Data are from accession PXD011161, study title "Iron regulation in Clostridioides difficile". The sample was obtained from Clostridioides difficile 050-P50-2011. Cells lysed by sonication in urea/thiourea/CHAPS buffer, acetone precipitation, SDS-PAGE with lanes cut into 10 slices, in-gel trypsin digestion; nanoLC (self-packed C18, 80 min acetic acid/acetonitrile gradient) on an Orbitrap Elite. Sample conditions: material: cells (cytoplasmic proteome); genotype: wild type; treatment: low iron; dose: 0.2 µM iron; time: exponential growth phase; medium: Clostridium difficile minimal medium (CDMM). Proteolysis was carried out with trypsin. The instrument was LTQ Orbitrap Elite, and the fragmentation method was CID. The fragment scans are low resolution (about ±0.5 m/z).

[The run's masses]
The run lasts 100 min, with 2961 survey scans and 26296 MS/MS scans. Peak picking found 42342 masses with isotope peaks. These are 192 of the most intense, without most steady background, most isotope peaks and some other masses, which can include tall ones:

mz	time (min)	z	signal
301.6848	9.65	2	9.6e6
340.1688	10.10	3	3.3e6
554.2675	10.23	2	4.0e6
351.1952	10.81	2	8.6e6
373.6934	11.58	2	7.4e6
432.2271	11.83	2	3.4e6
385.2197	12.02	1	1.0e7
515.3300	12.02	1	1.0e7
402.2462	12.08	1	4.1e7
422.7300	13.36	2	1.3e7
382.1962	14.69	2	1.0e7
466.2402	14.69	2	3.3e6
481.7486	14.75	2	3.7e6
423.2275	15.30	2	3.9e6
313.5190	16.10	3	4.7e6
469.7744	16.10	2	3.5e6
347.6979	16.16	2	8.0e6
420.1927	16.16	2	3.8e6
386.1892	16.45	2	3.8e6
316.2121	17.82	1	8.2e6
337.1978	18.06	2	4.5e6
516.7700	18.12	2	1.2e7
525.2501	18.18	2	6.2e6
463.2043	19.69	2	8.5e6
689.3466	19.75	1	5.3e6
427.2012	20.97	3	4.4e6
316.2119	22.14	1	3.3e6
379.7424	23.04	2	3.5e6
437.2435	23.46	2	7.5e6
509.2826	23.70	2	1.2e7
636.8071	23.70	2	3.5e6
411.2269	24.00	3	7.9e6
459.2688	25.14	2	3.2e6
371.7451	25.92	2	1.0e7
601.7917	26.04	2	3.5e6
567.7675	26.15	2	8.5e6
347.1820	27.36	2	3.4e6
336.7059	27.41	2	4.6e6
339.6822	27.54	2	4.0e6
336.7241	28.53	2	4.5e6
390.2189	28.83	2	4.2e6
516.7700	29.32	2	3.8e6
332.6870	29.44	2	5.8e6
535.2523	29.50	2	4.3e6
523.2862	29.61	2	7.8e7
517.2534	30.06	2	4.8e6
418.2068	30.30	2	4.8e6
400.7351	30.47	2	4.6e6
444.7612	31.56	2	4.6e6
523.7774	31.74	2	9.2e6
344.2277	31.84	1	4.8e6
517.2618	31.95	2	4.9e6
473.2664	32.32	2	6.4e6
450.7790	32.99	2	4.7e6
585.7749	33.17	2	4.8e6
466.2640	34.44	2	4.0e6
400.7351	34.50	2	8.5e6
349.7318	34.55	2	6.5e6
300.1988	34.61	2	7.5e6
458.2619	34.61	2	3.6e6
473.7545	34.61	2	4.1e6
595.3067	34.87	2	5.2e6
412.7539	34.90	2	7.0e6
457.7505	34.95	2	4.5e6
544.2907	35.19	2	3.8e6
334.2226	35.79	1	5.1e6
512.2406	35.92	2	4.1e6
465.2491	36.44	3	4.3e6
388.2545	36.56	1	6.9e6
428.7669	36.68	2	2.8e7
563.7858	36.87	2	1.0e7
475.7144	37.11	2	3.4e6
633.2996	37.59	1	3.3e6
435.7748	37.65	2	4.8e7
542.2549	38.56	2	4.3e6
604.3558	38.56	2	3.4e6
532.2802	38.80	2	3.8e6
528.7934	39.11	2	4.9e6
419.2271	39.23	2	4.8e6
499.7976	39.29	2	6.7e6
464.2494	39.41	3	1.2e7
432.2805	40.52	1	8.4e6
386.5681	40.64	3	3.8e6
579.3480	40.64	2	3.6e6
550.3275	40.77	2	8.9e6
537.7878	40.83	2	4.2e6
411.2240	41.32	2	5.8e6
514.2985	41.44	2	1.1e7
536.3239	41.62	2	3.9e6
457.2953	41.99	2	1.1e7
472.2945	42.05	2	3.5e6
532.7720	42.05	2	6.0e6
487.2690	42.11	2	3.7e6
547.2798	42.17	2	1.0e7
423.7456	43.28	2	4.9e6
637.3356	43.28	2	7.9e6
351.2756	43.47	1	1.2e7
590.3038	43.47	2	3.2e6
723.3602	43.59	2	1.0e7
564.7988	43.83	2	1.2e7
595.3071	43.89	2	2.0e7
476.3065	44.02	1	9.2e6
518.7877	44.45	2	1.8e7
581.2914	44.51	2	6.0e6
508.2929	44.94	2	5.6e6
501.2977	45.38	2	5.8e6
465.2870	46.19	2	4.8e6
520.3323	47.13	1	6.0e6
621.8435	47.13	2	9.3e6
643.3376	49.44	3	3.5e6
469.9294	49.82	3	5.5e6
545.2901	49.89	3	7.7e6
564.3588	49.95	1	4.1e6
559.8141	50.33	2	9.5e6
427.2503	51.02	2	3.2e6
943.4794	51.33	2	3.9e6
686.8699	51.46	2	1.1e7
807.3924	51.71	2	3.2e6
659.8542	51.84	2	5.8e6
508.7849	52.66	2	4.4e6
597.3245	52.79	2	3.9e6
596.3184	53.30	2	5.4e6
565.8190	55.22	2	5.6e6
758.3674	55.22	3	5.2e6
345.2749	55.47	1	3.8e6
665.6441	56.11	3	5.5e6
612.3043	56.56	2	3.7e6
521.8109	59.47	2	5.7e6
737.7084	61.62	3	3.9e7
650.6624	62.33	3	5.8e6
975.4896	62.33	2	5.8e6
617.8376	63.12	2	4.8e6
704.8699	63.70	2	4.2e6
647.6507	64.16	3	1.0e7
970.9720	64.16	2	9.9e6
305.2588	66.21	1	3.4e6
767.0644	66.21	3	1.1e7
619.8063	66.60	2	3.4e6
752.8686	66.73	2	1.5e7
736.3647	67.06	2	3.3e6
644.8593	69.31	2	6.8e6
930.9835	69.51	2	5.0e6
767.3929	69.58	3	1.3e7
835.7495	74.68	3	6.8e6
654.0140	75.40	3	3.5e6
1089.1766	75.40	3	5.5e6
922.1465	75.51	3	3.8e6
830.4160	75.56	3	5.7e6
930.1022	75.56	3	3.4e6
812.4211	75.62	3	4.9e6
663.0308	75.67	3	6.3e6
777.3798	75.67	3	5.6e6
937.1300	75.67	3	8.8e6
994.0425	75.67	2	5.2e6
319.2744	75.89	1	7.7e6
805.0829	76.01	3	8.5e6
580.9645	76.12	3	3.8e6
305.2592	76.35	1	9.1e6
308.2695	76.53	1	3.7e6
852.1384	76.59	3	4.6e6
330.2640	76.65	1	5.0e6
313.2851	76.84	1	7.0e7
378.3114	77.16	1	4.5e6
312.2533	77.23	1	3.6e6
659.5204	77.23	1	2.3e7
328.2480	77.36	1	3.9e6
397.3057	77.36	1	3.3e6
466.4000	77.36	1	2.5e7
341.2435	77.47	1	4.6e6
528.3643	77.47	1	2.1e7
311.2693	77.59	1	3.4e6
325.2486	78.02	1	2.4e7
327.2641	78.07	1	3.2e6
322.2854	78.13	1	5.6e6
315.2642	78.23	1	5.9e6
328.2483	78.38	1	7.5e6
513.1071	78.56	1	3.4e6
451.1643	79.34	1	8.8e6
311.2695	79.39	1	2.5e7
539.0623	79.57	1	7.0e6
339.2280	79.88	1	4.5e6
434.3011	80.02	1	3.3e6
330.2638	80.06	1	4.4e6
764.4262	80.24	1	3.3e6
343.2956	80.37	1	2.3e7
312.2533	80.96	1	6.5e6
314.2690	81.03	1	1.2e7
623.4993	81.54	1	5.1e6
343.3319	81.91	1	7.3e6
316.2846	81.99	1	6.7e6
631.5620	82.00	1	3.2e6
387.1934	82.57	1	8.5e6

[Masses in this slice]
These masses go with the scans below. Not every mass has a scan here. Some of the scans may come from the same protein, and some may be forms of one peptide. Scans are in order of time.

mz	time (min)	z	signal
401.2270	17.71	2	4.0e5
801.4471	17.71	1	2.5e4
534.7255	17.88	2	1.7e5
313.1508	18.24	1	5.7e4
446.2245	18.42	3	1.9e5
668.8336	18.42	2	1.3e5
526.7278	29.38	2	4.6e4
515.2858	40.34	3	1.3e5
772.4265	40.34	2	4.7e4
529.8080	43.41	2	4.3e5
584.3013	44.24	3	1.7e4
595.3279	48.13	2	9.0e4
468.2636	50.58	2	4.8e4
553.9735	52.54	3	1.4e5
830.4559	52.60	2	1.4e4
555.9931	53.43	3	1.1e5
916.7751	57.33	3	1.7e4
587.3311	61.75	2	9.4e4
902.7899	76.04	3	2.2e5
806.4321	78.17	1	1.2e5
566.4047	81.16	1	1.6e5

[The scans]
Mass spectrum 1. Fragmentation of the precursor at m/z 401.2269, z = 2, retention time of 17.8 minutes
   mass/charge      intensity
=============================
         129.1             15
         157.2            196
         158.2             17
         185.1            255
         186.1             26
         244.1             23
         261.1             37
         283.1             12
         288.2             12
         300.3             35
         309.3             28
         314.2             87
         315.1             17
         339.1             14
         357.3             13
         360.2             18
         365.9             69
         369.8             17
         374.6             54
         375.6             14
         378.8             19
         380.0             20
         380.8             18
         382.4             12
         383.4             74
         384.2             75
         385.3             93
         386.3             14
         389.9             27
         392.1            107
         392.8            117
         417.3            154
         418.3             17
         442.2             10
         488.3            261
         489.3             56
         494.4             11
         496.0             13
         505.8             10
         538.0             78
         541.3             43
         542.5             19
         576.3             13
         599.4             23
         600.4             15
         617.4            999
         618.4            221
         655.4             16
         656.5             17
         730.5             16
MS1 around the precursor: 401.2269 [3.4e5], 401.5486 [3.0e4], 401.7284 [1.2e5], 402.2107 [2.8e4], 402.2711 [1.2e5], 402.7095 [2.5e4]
Peak identities:
- 157.2: a2
- 185.1: b2
- 244.1: y2-NH3
- 261.1: y2
- 300.3: y6-H2O^2
- 309.3: y6^2
- 314.2: b3
- 365.9: y7^2
- 385.3: b4
- 386.3: b4 13C
- 392.1: prec-H2O^2
- 417.3: y4
- 418.3: y4 13C
- 488.3: y5
- 489.3: y5 13C
- 541.3: b6
- 542.5: b6 13C
- 599.4: y6-H2O
- 617.4: y6
- 618.4: y6 13C
Possible sequences:
1. ALEAGVNK: 99%
Source protein: Chaperonin GroEL (groEL, Q9KKF0)

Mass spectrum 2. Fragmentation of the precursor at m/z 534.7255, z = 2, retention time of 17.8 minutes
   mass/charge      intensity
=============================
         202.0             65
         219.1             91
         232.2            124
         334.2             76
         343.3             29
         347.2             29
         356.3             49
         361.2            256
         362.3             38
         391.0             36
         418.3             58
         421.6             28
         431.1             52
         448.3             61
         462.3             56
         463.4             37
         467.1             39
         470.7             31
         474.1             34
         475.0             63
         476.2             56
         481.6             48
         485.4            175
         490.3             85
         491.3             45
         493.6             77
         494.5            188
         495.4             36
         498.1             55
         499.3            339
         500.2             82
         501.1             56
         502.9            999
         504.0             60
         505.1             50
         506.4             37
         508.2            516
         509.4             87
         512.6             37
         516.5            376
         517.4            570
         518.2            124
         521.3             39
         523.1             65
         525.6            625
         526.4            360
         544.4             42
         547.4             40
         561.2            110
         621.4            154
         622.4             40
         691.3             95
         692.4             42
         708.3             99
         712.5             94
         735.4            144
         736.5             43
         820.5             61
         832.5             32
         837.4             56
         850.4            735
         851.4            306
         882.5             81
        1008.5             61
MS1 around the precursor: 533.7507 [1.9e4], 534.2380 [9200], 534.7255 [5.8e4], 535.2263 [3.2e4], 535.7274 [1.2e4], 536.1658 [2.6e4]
Peak identities:
- 219.1: b2
- 232.2: y2
- 334.2: b3
- 343.3: y3-H2O
- 361.2: y3
- 362.3: y3 13C
- 431.1: b4-NH3
- 490.3: y4-H2O or y8-H2O^2
- 499.3: y8^2
- 508.2: y4
- 509.4: y4 13C
- 525.6: prec-H2O^2
- 561.2: b5
- 621.4: y5
- 622.4: y5 13C
- 691.3: b6-NH3
- 692.4: b6-NH3 13C
- 708.3: b6
- 735.4: y6
- 736.5: y6 13C
- 837.4: b7
- 850.4: y7
- 851.4: y7 13C
Possible sequences:
1. AM[Oxidation]DNLM[Oxidation]EGR: 99%
Source protein: ABC transporter multidrug-family ATP-binding/permease (SAMEA1402366_01021, A0AB74R0Y3)

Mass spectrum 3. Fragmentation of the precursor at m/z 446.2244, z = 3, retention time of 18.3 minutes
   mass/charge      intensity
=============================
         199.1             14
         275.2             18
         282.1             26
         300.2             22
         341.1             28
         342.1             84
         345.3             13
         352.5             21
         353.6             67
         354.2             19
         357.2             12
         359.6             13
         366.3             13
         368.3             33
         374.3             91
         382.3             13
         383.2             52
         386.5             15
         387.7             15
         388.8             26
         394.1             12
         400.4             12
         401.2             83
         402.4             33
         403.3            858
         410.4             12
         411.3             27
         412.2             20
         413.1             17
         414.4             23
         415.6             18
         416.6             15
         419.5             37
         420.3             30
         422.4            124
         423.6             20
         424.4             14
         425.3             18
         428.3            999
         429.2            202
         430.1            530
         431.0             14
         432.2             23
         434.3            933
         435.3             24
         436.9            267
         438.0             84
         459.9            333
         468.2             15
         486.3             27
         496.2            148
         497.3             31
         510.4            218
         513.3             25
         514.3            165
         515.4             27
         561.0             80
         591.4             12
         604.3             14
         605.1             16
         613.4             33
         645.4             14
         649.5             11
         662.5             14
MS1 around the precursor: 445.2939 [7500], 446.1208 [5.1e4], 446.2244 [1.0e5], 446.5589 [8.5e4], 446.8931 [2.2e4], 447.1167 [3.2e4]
Peak identities:
- 300.2: b3-H2O
- 353.6: y7^2
- 401.2: b4-H2O
- 403.3: y8^2
- 436.9: b9-H2O^2
- 459.9: y9^2
- 510.4: y10^2
- 514.3: b5-H2O
- 515.4: b5-H2O 13C
- 561.0: y11^2
- 613.4: b6-H2O
Possible sequences:
1. ESTTIVDGSGDKK: 99%
Source protein: Chaperonin GroEL (groEL, Q9KKF0)

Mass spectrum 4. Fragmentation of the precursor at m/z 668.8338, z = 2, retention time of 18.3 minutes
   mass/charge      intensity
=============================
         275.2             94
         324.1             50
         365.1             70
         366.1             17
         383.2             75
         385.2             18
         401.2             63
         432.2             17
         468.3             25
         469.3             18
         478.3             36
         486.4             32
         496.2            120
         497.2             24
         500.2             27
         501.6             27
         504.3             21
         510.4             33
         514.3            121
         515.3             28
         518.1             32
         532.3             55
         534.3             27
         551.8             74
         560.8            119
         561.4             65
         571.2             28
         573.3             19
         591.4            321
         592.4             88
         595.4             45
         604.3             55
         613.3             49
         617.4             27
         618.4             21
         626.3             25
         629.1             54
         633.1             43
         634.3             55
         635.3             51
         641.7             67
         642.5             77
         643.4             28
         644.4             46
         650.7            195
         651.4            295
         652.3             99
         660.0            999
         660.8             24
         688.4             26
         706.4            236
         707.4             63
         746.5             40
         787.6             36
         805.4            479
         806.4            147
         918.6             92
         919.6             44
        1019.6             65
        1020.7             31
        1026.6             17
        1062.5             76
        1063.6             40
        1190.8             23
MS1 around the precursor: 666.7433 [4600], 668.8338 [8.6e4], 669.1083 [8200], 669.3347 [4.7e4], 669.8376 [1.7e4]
Peak identities:
- 275.2: y2
- 401.2: b4-H2O
- 504.3: a5
- 510.4: y10^2
- 514.3: b5-H2O
- 532.3: b5
- 534.3: y5
- 560.8: y11^2
- 573.3: y6-H2O
- 591.4: y6
- 592.4: y6 13C
- 604.3: y12^2
- 613.3: b6-H2O
- 660.0: prec-H2O^2
- 688.4: y7-H2O
- 706.4: y7
- 707.4: y7 13C
- 746.5: b7
- 805.4: y8
- 806.4: y8 13C
- 918.6: y9
- 919.6: y9 13C
- 1019.6: y10
- 1020.7: y10 13C
- 1062.5: b11
- 1063.6: b11 13C
Possible sequences:
1. ESTTIVDGSGDKK: 99%
Source protein: Chaperonin GroEL (groEL, Q9KKF0)

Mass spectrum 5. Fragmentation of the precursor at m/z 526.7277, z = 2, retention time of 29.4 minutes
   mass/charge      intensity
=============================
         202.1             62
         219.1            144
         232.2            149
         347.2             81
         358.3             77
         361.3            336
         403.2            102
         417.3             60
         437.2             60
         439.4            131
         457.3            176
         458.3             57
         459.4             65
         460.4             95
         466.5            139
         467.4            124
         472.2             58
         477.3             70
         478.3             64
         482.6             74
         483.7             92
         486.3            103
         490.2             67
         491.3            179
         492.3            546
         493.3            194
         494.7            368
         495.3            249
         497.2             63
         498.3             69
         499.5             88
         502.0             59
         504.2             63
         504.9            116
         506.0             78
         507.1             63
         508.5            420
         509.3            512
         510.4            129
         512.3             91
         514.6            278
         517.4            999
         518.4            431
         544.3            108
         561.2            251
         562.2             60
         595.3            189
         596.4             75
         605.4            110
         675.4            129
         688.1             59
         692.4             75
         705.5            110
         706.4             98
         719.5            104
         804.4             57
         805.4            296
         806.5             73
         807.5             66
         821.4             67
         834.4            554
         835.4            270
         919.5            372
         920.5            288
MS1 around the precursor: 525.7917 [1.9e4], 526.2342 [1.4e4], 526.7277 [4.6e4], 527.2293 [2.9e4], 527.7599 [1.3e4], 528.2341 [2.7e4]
Relative to scan 2, this peptide measures about 16.00 Da lighter. Shared peaks include that scan's b2, b5, y2 and y3. Moved by the same mass: scan 2's b6 to 692.4, b7 to 821.4, y4 to 492.3, y5 to 605.4, y6 to 719.5.
Peak identities:
- 202.1: b2-NH3
- 219.1: b2
- 232.2: y2
- 361.3: y3
- 491.3: y8^2
- 492.3: y4
- 493.3: y4 13C
- 517.4: prec-H2O^2
- 544.3: b5-NH3
- 561.2: b5
- 562.2: b5 13C
- 605.4: y5
- 692.4: b6
- 719.5: y6
- 804.4: b7-NH3
- 821.4: b7
- 834.4: y7
- 835.4: y7 13C
Possible sequences:
1. AM[Oxidation]DNLMEGR: 99%
Source protein: ABC transporter multidrug-family ATP-binding/permease (SAMEA1402366_01021, A0AB74R0Y3)

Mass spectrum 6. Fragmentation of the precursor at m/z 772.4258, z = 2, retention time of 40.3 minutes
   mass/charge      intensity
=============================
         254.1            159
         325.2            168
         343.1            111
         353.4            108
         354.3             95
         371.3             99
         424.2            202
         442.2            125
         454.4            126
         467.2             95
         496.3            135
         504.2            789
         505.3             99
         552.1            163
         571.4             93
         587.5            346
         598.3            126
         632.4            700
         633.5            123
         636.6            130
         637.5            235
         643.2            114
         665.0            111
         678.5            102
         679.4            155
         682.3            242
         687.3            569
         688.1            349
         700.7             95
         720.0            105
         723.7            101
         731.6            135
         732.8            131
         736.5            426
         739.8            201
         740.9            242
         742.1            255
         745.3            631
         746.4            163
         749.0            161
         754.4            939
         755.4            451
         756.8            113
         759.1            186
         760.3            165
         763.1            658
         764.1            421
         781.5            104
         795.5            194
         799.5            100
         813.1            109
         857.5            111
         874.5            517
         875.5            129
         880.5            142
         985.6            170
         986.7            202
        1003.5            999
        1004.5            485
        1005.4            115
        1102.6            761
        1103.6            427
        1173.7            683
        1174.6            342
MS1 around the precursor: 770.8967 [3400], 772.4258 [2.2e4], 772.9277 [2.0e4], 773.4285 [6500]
Peak identities:
- 254.1: b3-H2O
- 371.3: b4
- 442.2: b5
- 504.2: y4
- 505.3: y4 13C
- 552.1: y9^2
- 587.5: y10^2
- 632.4: y5
- 633.5: y5 13C
- 687.3: y12^2
- 745.3: y6
- 746.4: y6 13C
- 763.1: prec-H2O^2
- 781.5: b8-H2O
- 799.5: b8
- 857.5: y7-NH3
- 874.5: y7
- 875.5: y7 13C
- 1003.5: y8
- 1004.5: y8 13C
- 1102.6: y9
- 1103.6: y9 13C
- 1173.7: y10
- 1174.6: y10 13C
Possible sequences:
1. AVTVAVEELKNQSR: 99%
Source protein: Chaperonin GroEL (groEL, Q9KKF0)

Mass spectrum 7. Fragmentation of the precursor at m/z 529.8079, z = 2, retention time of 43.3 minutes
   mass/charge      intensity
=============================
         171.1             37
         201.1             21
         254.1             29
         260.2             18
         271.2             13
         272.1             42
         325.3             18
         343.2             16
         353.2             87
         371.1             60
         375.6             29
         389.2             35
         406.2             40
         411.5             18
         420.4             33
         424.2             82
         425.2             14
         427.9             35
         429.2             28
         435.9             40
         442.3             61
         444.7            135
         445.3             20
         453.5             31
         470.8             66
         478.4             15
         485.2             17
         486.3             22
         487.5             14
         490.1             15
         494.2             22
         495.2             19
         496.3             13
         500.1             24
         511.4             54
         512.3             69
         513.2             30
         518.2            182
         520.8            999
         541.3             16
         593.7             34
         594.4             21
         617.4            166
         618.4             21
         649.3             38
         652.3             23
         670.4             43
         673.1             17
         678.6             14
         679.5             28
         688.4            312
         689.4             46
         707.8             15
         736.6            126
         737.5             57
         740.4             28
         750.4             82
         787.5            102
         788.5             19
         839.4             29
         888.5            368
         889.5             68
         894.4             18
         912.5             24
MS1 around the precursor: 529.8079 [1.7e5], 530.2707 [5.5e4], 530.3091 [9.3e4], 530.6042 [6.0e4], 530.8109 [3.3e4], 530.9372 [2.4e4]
Compared with scan 6, the neutral mass is about 485.24 Da lighter. The peaks in common include scan 6's b5. Moved by the same mass: that scan's y6 to 260.2 (y2 here), y7 to 389.2 (y3 here), y8 to 518.2 (y4 here), y9 to 617.4 (y5 here), y10 to 688.4 (y6 here).
Peak identities:
- 171.1: b2
- 254.1: b3-H2O
- 260.2: y2
- 272.1: b3
- 353.2: b4-H2O
- 389.2: y3
- 424.2: b5-H2O
- 425.2: b5-H2O 13C
- 442.3: b5
- 444.7: y8^2
- 518.2: y4
- 520.8: prec-H2O^2
- 541.3: b6
- 617.4: y5
- 618.4: y5 13C
- 652.3: b7-H2O
- 688.4: y6
- 689.4: y6 13C
- 787.5: y7
- 788.5: y7 13C
- 888.5: y8
- 889.5: y8 13C
- 912.5: b9
Possible sequences:
1. AVTVAVEELK: 99%
Source protein: Chaperonin GroEL (groEL, Q9KKF0)

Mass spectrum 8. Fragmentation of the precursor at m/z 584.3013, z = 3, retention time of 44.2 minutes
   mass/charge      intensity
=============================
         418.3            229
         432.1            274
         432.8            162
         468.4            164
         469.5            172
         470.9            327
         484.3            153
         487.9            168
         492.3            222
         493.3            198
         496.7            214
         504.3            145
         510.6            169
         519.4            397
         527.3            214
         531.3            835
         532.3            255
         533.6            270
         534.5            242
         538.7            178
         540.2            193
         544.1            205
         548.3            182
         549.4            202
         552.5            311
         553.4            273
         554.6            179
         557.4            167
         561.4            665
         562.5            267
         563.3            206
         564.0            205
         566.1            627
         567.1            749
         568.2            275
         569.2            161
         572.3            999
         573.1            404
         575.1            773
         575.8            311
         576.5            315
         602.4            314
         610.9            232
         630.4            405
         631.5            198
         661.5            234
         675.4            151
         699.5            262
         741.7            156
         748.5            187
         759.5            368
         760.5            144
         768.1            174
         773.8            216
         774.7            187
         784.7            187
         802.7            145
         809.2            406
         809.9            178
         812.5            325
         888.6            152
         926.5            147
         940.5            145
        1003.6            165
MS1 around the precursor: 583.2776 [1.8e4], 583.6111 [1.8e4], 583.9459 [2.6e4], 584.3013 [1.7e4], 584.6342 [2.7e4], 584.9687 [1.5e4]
Peak identities:
- 418.3: y4
- 496.7: b9^2
- 531.3: y5
- 532.3: y5 13C
- 561.4: b10^2
- 576.5: b5
- 610.9: b11^2
- 630.4: y6
- 631.5: y6 13C
- 748.5: b7
- 759.5: y7
- 760.5: y7 13C
- 888.6: y8
- 1003.6: y9
Possible sequences:
1. YGKLNATDEEVIEAAK: 99%
Source protein: ABC transporter multidrug-family ATP-binding/permease (SAMEA1402366_01021, A0AB74R0Y3)

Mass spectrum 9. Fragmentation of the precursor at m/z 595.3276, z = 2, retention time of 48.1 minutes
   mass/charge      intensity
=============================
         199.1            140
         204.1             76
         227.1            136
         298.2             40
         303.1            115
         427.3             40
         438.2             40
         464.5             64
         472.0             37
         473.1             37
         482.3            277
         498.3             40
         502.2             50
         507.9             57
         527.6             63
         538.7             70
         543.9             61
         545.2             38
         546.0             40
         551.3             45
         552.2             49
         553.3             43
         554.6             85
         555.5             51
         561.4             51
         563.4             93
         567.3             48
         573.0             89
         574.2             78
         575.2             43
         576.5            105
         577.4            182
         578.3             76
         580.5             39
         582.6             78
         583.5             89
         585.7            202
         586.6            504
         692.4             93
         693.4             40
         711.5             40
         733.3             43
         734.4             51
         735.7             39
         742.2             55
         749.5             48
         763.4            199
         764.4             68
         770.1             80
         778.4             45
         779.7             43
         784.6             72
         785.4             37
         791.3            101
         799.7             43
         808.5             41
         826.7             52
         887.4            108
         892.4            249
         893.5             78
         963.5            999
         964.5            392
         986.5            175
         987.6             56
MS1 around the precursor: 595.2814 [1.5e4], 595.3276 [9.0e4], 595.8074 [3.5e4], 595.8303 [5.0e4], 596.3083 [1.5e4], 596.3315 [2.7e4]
Peak identities:
- 199.1: a2
- 204.1: y2
- 227.1: b2
- 298.2: b3
- 303.1: y3
- 427.3: b4
- 482.3: y9^2
- 498.3: b5
- 586.6: prec-H2O^2
- 692.4: y6
- 693.4: y6 13C
- 763.4: y7
- 764.4: y7 13C
- 887.4: b8
- 892.4: y8
- 893.5: y8 13C
- 963.5: y9
- 964.5: y9 13C
- 986.5: b9
- 987.6: b9 13C
Possible sequences:
1. LIAEAM[Oxidation]EIVGK: 99%
Source protein: Chaperonin GroEL (groEL, Q9KKF0)

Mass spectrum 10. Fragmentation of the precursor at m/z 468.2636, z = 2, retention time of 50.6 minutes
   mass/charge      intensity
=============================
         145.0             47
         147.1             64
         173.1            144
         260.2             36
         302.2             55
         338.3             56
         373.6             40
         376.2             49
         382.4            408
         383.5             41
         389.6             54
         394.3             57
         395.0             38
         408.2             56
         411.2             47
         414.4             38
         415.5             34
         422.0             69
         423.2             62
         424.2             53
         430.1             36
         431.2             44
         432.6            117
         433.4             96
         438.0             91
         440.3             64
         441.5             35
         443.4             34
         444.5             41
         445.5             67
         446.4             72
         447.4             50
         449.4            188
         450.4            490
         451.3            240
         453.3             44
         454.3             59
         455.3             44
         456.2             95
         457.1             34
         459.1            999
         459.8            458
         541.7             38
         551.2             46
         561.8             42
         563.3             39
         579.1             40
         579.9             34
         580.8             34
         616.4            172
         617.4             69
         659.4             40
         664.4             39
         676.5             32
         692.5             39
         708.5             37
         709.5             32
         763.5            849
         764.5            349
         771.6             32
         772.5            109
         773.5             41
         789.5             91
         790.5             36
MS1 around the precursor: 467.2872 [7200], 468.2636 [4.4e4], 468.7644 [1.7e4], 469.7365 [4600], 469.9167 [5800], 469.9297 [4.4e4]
Peak identities:
- 145.0: a2
- 147.1: y1
- 173.1: b2
- 260.2: y2
- 302.2: b3-H2O
- 382.4: y6^2
- 431.2: b4-H2O
- 432.6: y7^2
- 449.4: b4
- 459.1: prec-H2O^2
- 563.3: b5
- 616.4: y5
- 617.4: y5 13C
- 659.4: b6-NH3
- 676.5: b6
- 763.5: y6
- 764.5: y6 13C
- 772.5: b7-NH3
- 773.5: b7-NH3 13C
- 789.5: b7
- 790.5: b7 13C
Possible sequences:
1. ATFENLIK: 99%
Source protein: Endolytic murein transglycosylase (mltG, A0A9P3YNY5)

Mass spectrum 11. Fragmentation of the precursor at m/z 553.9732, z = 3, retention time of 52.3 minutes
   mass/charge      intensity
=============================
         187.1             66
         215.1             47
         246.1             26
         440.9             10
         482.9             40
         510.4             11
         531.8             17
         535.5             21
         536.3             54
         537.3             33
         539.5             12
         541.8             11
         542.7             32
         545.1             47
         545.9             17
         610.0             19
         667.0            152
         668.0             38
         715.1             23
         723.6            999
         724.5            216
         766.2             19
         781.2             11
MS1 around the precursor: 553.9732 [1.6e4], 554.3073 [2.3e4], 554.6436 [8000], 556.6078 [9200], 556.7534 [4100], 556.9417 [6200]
Peak identities:
- 187.1: a2
- 215.1: b2
- 482.9: y13^3
- 667.0: y12^2
- 723.6: y13^2
Possible sequences:
1. TIINDFSVNVKPGQK: 60%
Source protein: ABC transporter multidrug-family ATP-binding/permease (SAMEA1402366_01021, A0AB74R0Y3), if the peptide is right

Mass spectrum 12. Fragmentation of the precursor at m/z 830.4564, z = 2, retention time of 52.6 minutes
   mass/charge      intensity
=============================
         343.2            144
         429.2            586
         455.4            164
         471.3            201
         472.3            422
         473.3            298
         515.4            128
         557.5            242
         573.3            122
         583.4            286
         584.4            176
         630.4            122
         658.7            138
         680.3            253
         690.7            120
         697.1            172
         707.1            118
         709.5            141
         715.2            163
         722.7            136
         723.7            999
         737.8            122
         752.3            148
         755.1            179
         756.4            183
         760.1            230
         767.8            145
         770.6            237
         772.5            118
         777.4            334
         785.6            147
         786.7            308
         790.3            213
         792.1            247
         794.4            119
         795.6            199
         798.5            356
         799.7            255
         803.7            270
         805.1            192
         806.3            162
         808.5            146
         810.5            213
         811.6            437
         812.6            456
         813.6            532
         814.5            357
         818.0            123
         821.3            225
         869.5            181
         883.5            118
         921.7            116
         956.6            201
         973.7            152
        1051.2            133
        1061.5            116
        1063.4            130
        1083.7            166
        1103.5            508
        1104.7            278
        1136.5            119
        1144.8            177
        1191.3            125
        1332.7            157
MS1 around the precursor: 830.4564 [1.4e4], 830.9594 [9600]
Peak identities:
- 429.2: y4
- 557.5: y5 or b5
- 723.7: y13^2
- 770.6: y7
- 869.5: y8
- 956.6: y9
- 1103.5: y10 or b10
- 1332.7: y12
Possible sequences:
1. TIINDFSVNVKPGQK: 99%
Source protein: ABC transporter multidrug-family ATP-binding/permease (SAMEA1402366_01021, A0AB74R0Y3)

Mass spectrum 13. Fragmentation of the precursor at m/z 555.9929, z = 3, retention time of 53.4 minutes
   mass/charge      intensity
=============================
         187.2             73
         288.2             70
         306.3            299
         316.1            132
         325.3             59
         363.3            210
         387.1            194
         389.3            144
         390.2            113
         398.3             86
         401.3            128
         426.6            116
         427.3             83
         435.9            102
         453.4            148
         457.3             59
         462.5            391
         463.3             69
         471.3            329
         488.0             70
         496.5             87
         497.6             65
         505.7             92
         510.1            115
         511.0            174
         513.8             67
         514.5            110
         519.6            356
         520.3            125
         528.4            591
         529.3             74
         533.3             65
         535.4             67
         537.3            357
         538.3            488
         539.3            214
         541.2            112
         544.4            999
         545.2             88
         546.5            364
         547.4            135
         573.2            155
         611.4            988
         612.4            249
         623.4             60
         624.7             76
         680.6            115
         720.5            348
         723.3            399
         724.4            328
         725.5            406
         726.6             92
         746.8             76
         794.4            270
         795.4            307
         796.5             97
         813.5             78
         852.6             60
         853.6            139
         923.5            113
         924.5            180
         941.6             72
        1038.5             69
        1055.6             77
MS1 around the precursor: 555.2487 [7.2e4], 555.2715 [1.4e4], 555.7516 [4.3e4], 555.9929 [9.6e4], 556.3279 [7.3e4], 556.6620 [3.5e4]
Peak identities:
- 187.2: b2
- 288.2: y2
- 306.3: y5^2
- 363.3: y6^2
- 398.3: b8-H2O^2
- 401.3: y3
- 435.9: b9^2
- 462.5: b10-H2O^2 or y9^2
- 471.3: b10^2
- 514.5: y4
- 528.4: b11^2
- 611.4: y5
- 612.4: y5 13C
- 623.4: b6-H2O
- 725.5: y6
- 726.6: y6 13C
- 746.8: b15^2
- 813.5: b8
- 852.6: b9-H2O
- 853.6: y8
- 923.5: b10-H2O
- 924.5: y9
- 941.6: b10
- 1038.5: b11-NH3
- 1055.6: b11
Possible sequences:
1. EGLKNVTAGANPILLR: 99%
Source protein: Chaperonin GroEL (groEL, Q9KKF0)

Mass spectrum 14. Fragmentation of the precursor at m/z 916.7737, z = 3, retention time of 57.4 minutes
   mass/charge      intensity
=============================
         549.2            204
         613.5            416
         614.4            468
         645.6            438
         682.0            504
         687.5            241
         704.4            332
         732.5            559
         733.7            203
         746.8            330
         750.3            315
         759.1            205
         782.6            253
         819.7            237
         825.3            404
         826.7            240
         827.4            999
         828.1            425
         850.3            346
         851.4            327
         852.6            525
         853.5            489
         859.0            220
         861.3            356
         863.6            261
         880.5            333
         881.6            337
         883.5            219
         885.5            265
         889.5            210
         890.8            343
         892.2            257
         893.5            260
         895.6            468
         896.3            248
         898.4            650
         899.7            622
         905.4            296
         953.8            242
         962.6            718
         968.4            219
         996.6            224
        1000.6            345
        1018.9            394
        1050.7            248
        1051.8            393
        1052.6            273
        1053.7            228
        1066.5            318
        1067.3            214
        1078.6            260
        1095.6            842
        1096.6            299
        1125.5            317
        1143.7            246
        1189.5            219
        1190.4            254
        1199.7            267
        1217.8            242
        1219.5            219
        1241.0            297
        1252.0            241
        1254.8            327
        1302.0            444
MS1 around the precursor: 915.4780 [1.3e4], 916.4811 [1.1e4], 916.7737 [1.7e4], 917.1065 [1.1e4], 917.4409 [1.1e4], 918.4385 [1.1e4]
Peak identities:
- 549.2: b4
- 645.6: y6
- 732.5: y7
- 733.7: y7 13C
- 827.4: y15^2
- 895.6: y8
- 962.6: y18^2
- 996.6: y9
- 1018.9: y19^2
- 1078.6: b9-NH3
- 1095.6: b9
- 1096.6: b9 13C
- 1125.5: y10
- 1252.0: b22^2
- 1254.8: y11
- 1302.0: b23^2
Possible sequences:
1. YQQEYLGNVN[Deamidated]GQVEETYSGQTIVK: 70%
2. YQQEYLGNVNGQ[Deamidated]VEETYSGQTIVK: 10%
Too few site-determining ions to place the modification firmly.
Source protein: ABC transporter multidrug-family ATP-binding/permease (SAMEA1402366_01021, A0AB74R0Y3), if the peptide is right

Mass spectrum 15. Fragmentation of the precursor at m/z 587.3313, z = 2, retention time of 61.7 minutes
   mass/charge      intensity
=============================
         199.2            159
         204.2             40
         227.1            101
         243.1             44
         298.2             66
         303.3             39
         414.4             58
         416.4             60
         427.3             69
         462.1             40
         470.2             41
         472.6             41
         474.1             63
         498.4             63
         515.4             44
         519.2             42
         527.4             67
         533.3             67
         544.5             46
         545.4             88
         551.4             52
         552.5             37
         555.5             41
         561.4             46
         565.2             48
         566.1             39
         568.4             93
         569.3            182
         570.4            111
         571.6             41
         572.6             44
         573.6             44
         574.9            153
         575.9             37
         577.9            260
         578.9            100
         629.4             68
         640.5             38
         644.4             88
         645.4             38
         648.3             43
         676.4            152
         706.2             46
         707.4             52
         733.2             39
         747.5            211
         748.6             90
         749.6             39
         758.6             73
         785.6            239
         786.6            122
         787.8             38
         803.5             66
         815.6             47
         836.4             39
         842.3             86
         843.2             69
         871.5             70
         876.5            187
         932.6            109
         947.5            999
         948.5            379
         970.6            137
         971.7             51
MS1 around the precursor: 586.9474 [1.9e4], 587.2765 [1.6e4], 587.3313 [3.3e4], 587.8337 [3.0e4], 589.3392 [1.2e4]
Against scan 9, the neutral mass is about 15.99 Da lighter. Recurring here: scan 9's b2, b3, b4, b5, y2 and y3. Shifted by that mass: scan 9's b8 to 871.5, b9 to 970.6, y6 to 676.4, y7 to 747.5, y8 to 876.5.
Peak identities:
- 199.2: a2
- 204.2: y2
- 227.1: b2
- 298.2: b3
- 303.3: y3
- 416.4: y4
- 427.3: b4
- 498.4: b5
- 527.4: y5-H2O
- 545.4: y5
- 629.4: b6
- 676.4: y6
- 747.5: y7
- 748.6: y7 13C
- 758.6: b7
- 871.5: b8
- 876.5: y8
- 947.5: y9
- 948.5: y9 13C
- 970.6: b9
- 971.7: b9 13C
Possible sequences:
1. LIAEAMEIVGK: 99%
Source protein: Chaperonin GroEL (groEL, Q9KKF0)

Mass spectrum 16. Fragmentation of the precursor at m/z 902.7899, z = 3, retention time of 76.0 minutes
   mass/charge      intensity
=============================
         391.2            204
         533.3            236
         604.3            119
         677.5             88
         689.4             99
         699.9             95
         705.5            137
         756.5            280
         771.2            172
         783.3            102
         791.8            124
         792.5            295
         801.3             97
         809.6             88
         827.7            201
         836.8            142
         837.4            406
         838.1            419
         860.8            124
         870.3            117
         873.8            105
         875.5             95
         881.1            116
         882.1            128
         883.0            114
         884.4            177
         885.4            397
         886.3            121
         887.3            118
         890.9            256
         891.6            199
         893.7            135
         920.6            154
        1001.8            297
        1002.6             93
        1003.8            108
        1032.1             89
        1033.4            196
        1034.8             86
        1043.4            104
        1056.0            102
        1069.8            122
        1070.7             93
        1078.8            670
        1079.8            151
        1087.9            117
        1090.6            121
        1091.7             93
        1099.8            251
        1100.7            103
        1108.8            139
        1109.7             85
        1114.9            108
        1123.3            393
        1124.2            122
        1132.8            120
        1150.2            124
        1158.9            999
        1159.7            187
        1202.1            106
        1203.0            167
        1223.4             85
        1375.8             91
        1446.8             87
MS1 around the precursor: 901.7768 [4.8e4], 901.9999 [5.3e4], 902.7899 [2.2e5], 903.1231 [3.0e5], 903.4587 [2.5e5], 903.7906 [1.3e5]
Peak identities:
- 391.2: y3
- 533.3: y5
- 604.3: y6
- 705.5: y7
- 792.5: y8
- 837.4: b15^2
- 885.4: b16-H2O^2
- 920.6: y9
- 1001.8: b18^2
- 1043.4: b19-H2O^2
- 1078.8: b20-H2O^2
- 1087.9: b20^2
- 1108.8: y21^2
- 1123.3: b21^2
- 1158.9: b22^2
- 1202.1: b23^2
- 1223.4: y23^2
- 1375.8: b12
- 1446.8: b13
Possible sequences:
1. NFTQPM[Oxidation]TQIAQVANLLQSTAAASER: 99%
Source protein: ABC transporter multidrug-family ATP-binding/permease (SAMEA1402366_01021, A0AB74R0Y3)

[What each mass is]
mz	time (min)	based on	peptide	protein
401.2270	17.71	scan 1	ALEAGVNK	groEL
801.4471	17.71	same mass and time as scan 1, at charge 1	ALEAGVNK	groEL
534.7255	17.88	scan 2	AM[Oxidation]DNLM[Oxidation]EGR	ABC transporter multidrug-family ATP-binding/permease (A0AB74R0Y3)
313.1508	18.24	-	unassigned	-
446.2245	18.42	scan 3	ESTTIVDGSGDKK	groEL
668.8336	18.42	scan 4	ESTTIVDGSGDKK	groEL
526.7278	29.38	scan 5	AM[Oxidation]DNLMEGR	ABC transporter multidrug-family ATP-binding/permease (A0AB74R0Y3)
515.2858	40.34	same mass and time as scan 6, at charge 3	AVTVAVEELKNQSR	groEL
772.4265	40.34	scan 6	AVTVAVEELKNQSR	groEL
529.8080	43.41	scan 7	AVTVAVEELK	groEL
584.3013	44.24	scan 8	YGKLNATDEEVIEAAK	ABC transporter multidrug-family ATP-binding/permease (A0AB74R0Y3)
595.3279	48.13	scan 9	LIAEAM[Oxidation]EIVGK	groEL
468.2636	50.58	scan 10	ATFENLIK	mltG
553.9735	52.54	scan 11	TIINDFSVNVKPGQK (uncertain)	ABC transporter multidrug-family ATP-binding/permease (A0AB74R0Y3), if the peptide is right
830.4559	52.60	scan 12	TIINDFSVNVKPGQK	ABC transporter multidrug-family ATP-binding/permease (A0AB74R0Y3)
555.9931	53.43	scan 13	EGLKNVTAGANPILLR	groEL
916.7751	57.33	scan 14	YQQEYLGNVN[Deamidated]GQVEETYSGQTIVK (uncertain)	ABC transporter multidrug-family ATP-binding/permease (A0AB74R0Y3), if the peptide is right
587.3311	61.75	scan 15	LIAEAMEIVGK	groEL
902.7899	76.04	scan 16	NFTQPM[Oxidation]TQIAQVANLLQSTAAASER	ABC transporter multidrug-family ATP-binding/permease (A0AB74R0Y3)
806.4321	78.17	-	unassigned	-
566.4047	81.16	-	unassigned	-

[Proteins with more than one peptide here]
- Scans 1, 3, 4, 6, 7, 9, 13 and 15: 6 peptides of Chaperonin GroEL (groEL, Q9KKF0). These scans cover residues 14-21, 101-116, 122-135, 159-169 and 326-338 of its 540 residues.
- Scans 2, 5, 8, 12 and 16: 4 peptides of ABC transporter multidrug-family ATP-binding/permease (SAMEA1402366_01021, A0AB74R0Y3). These scans cover residues 317-341, 382-396, 464-479 and 546-554 of its 610 residues. Scans 11 and 14 may belong here too.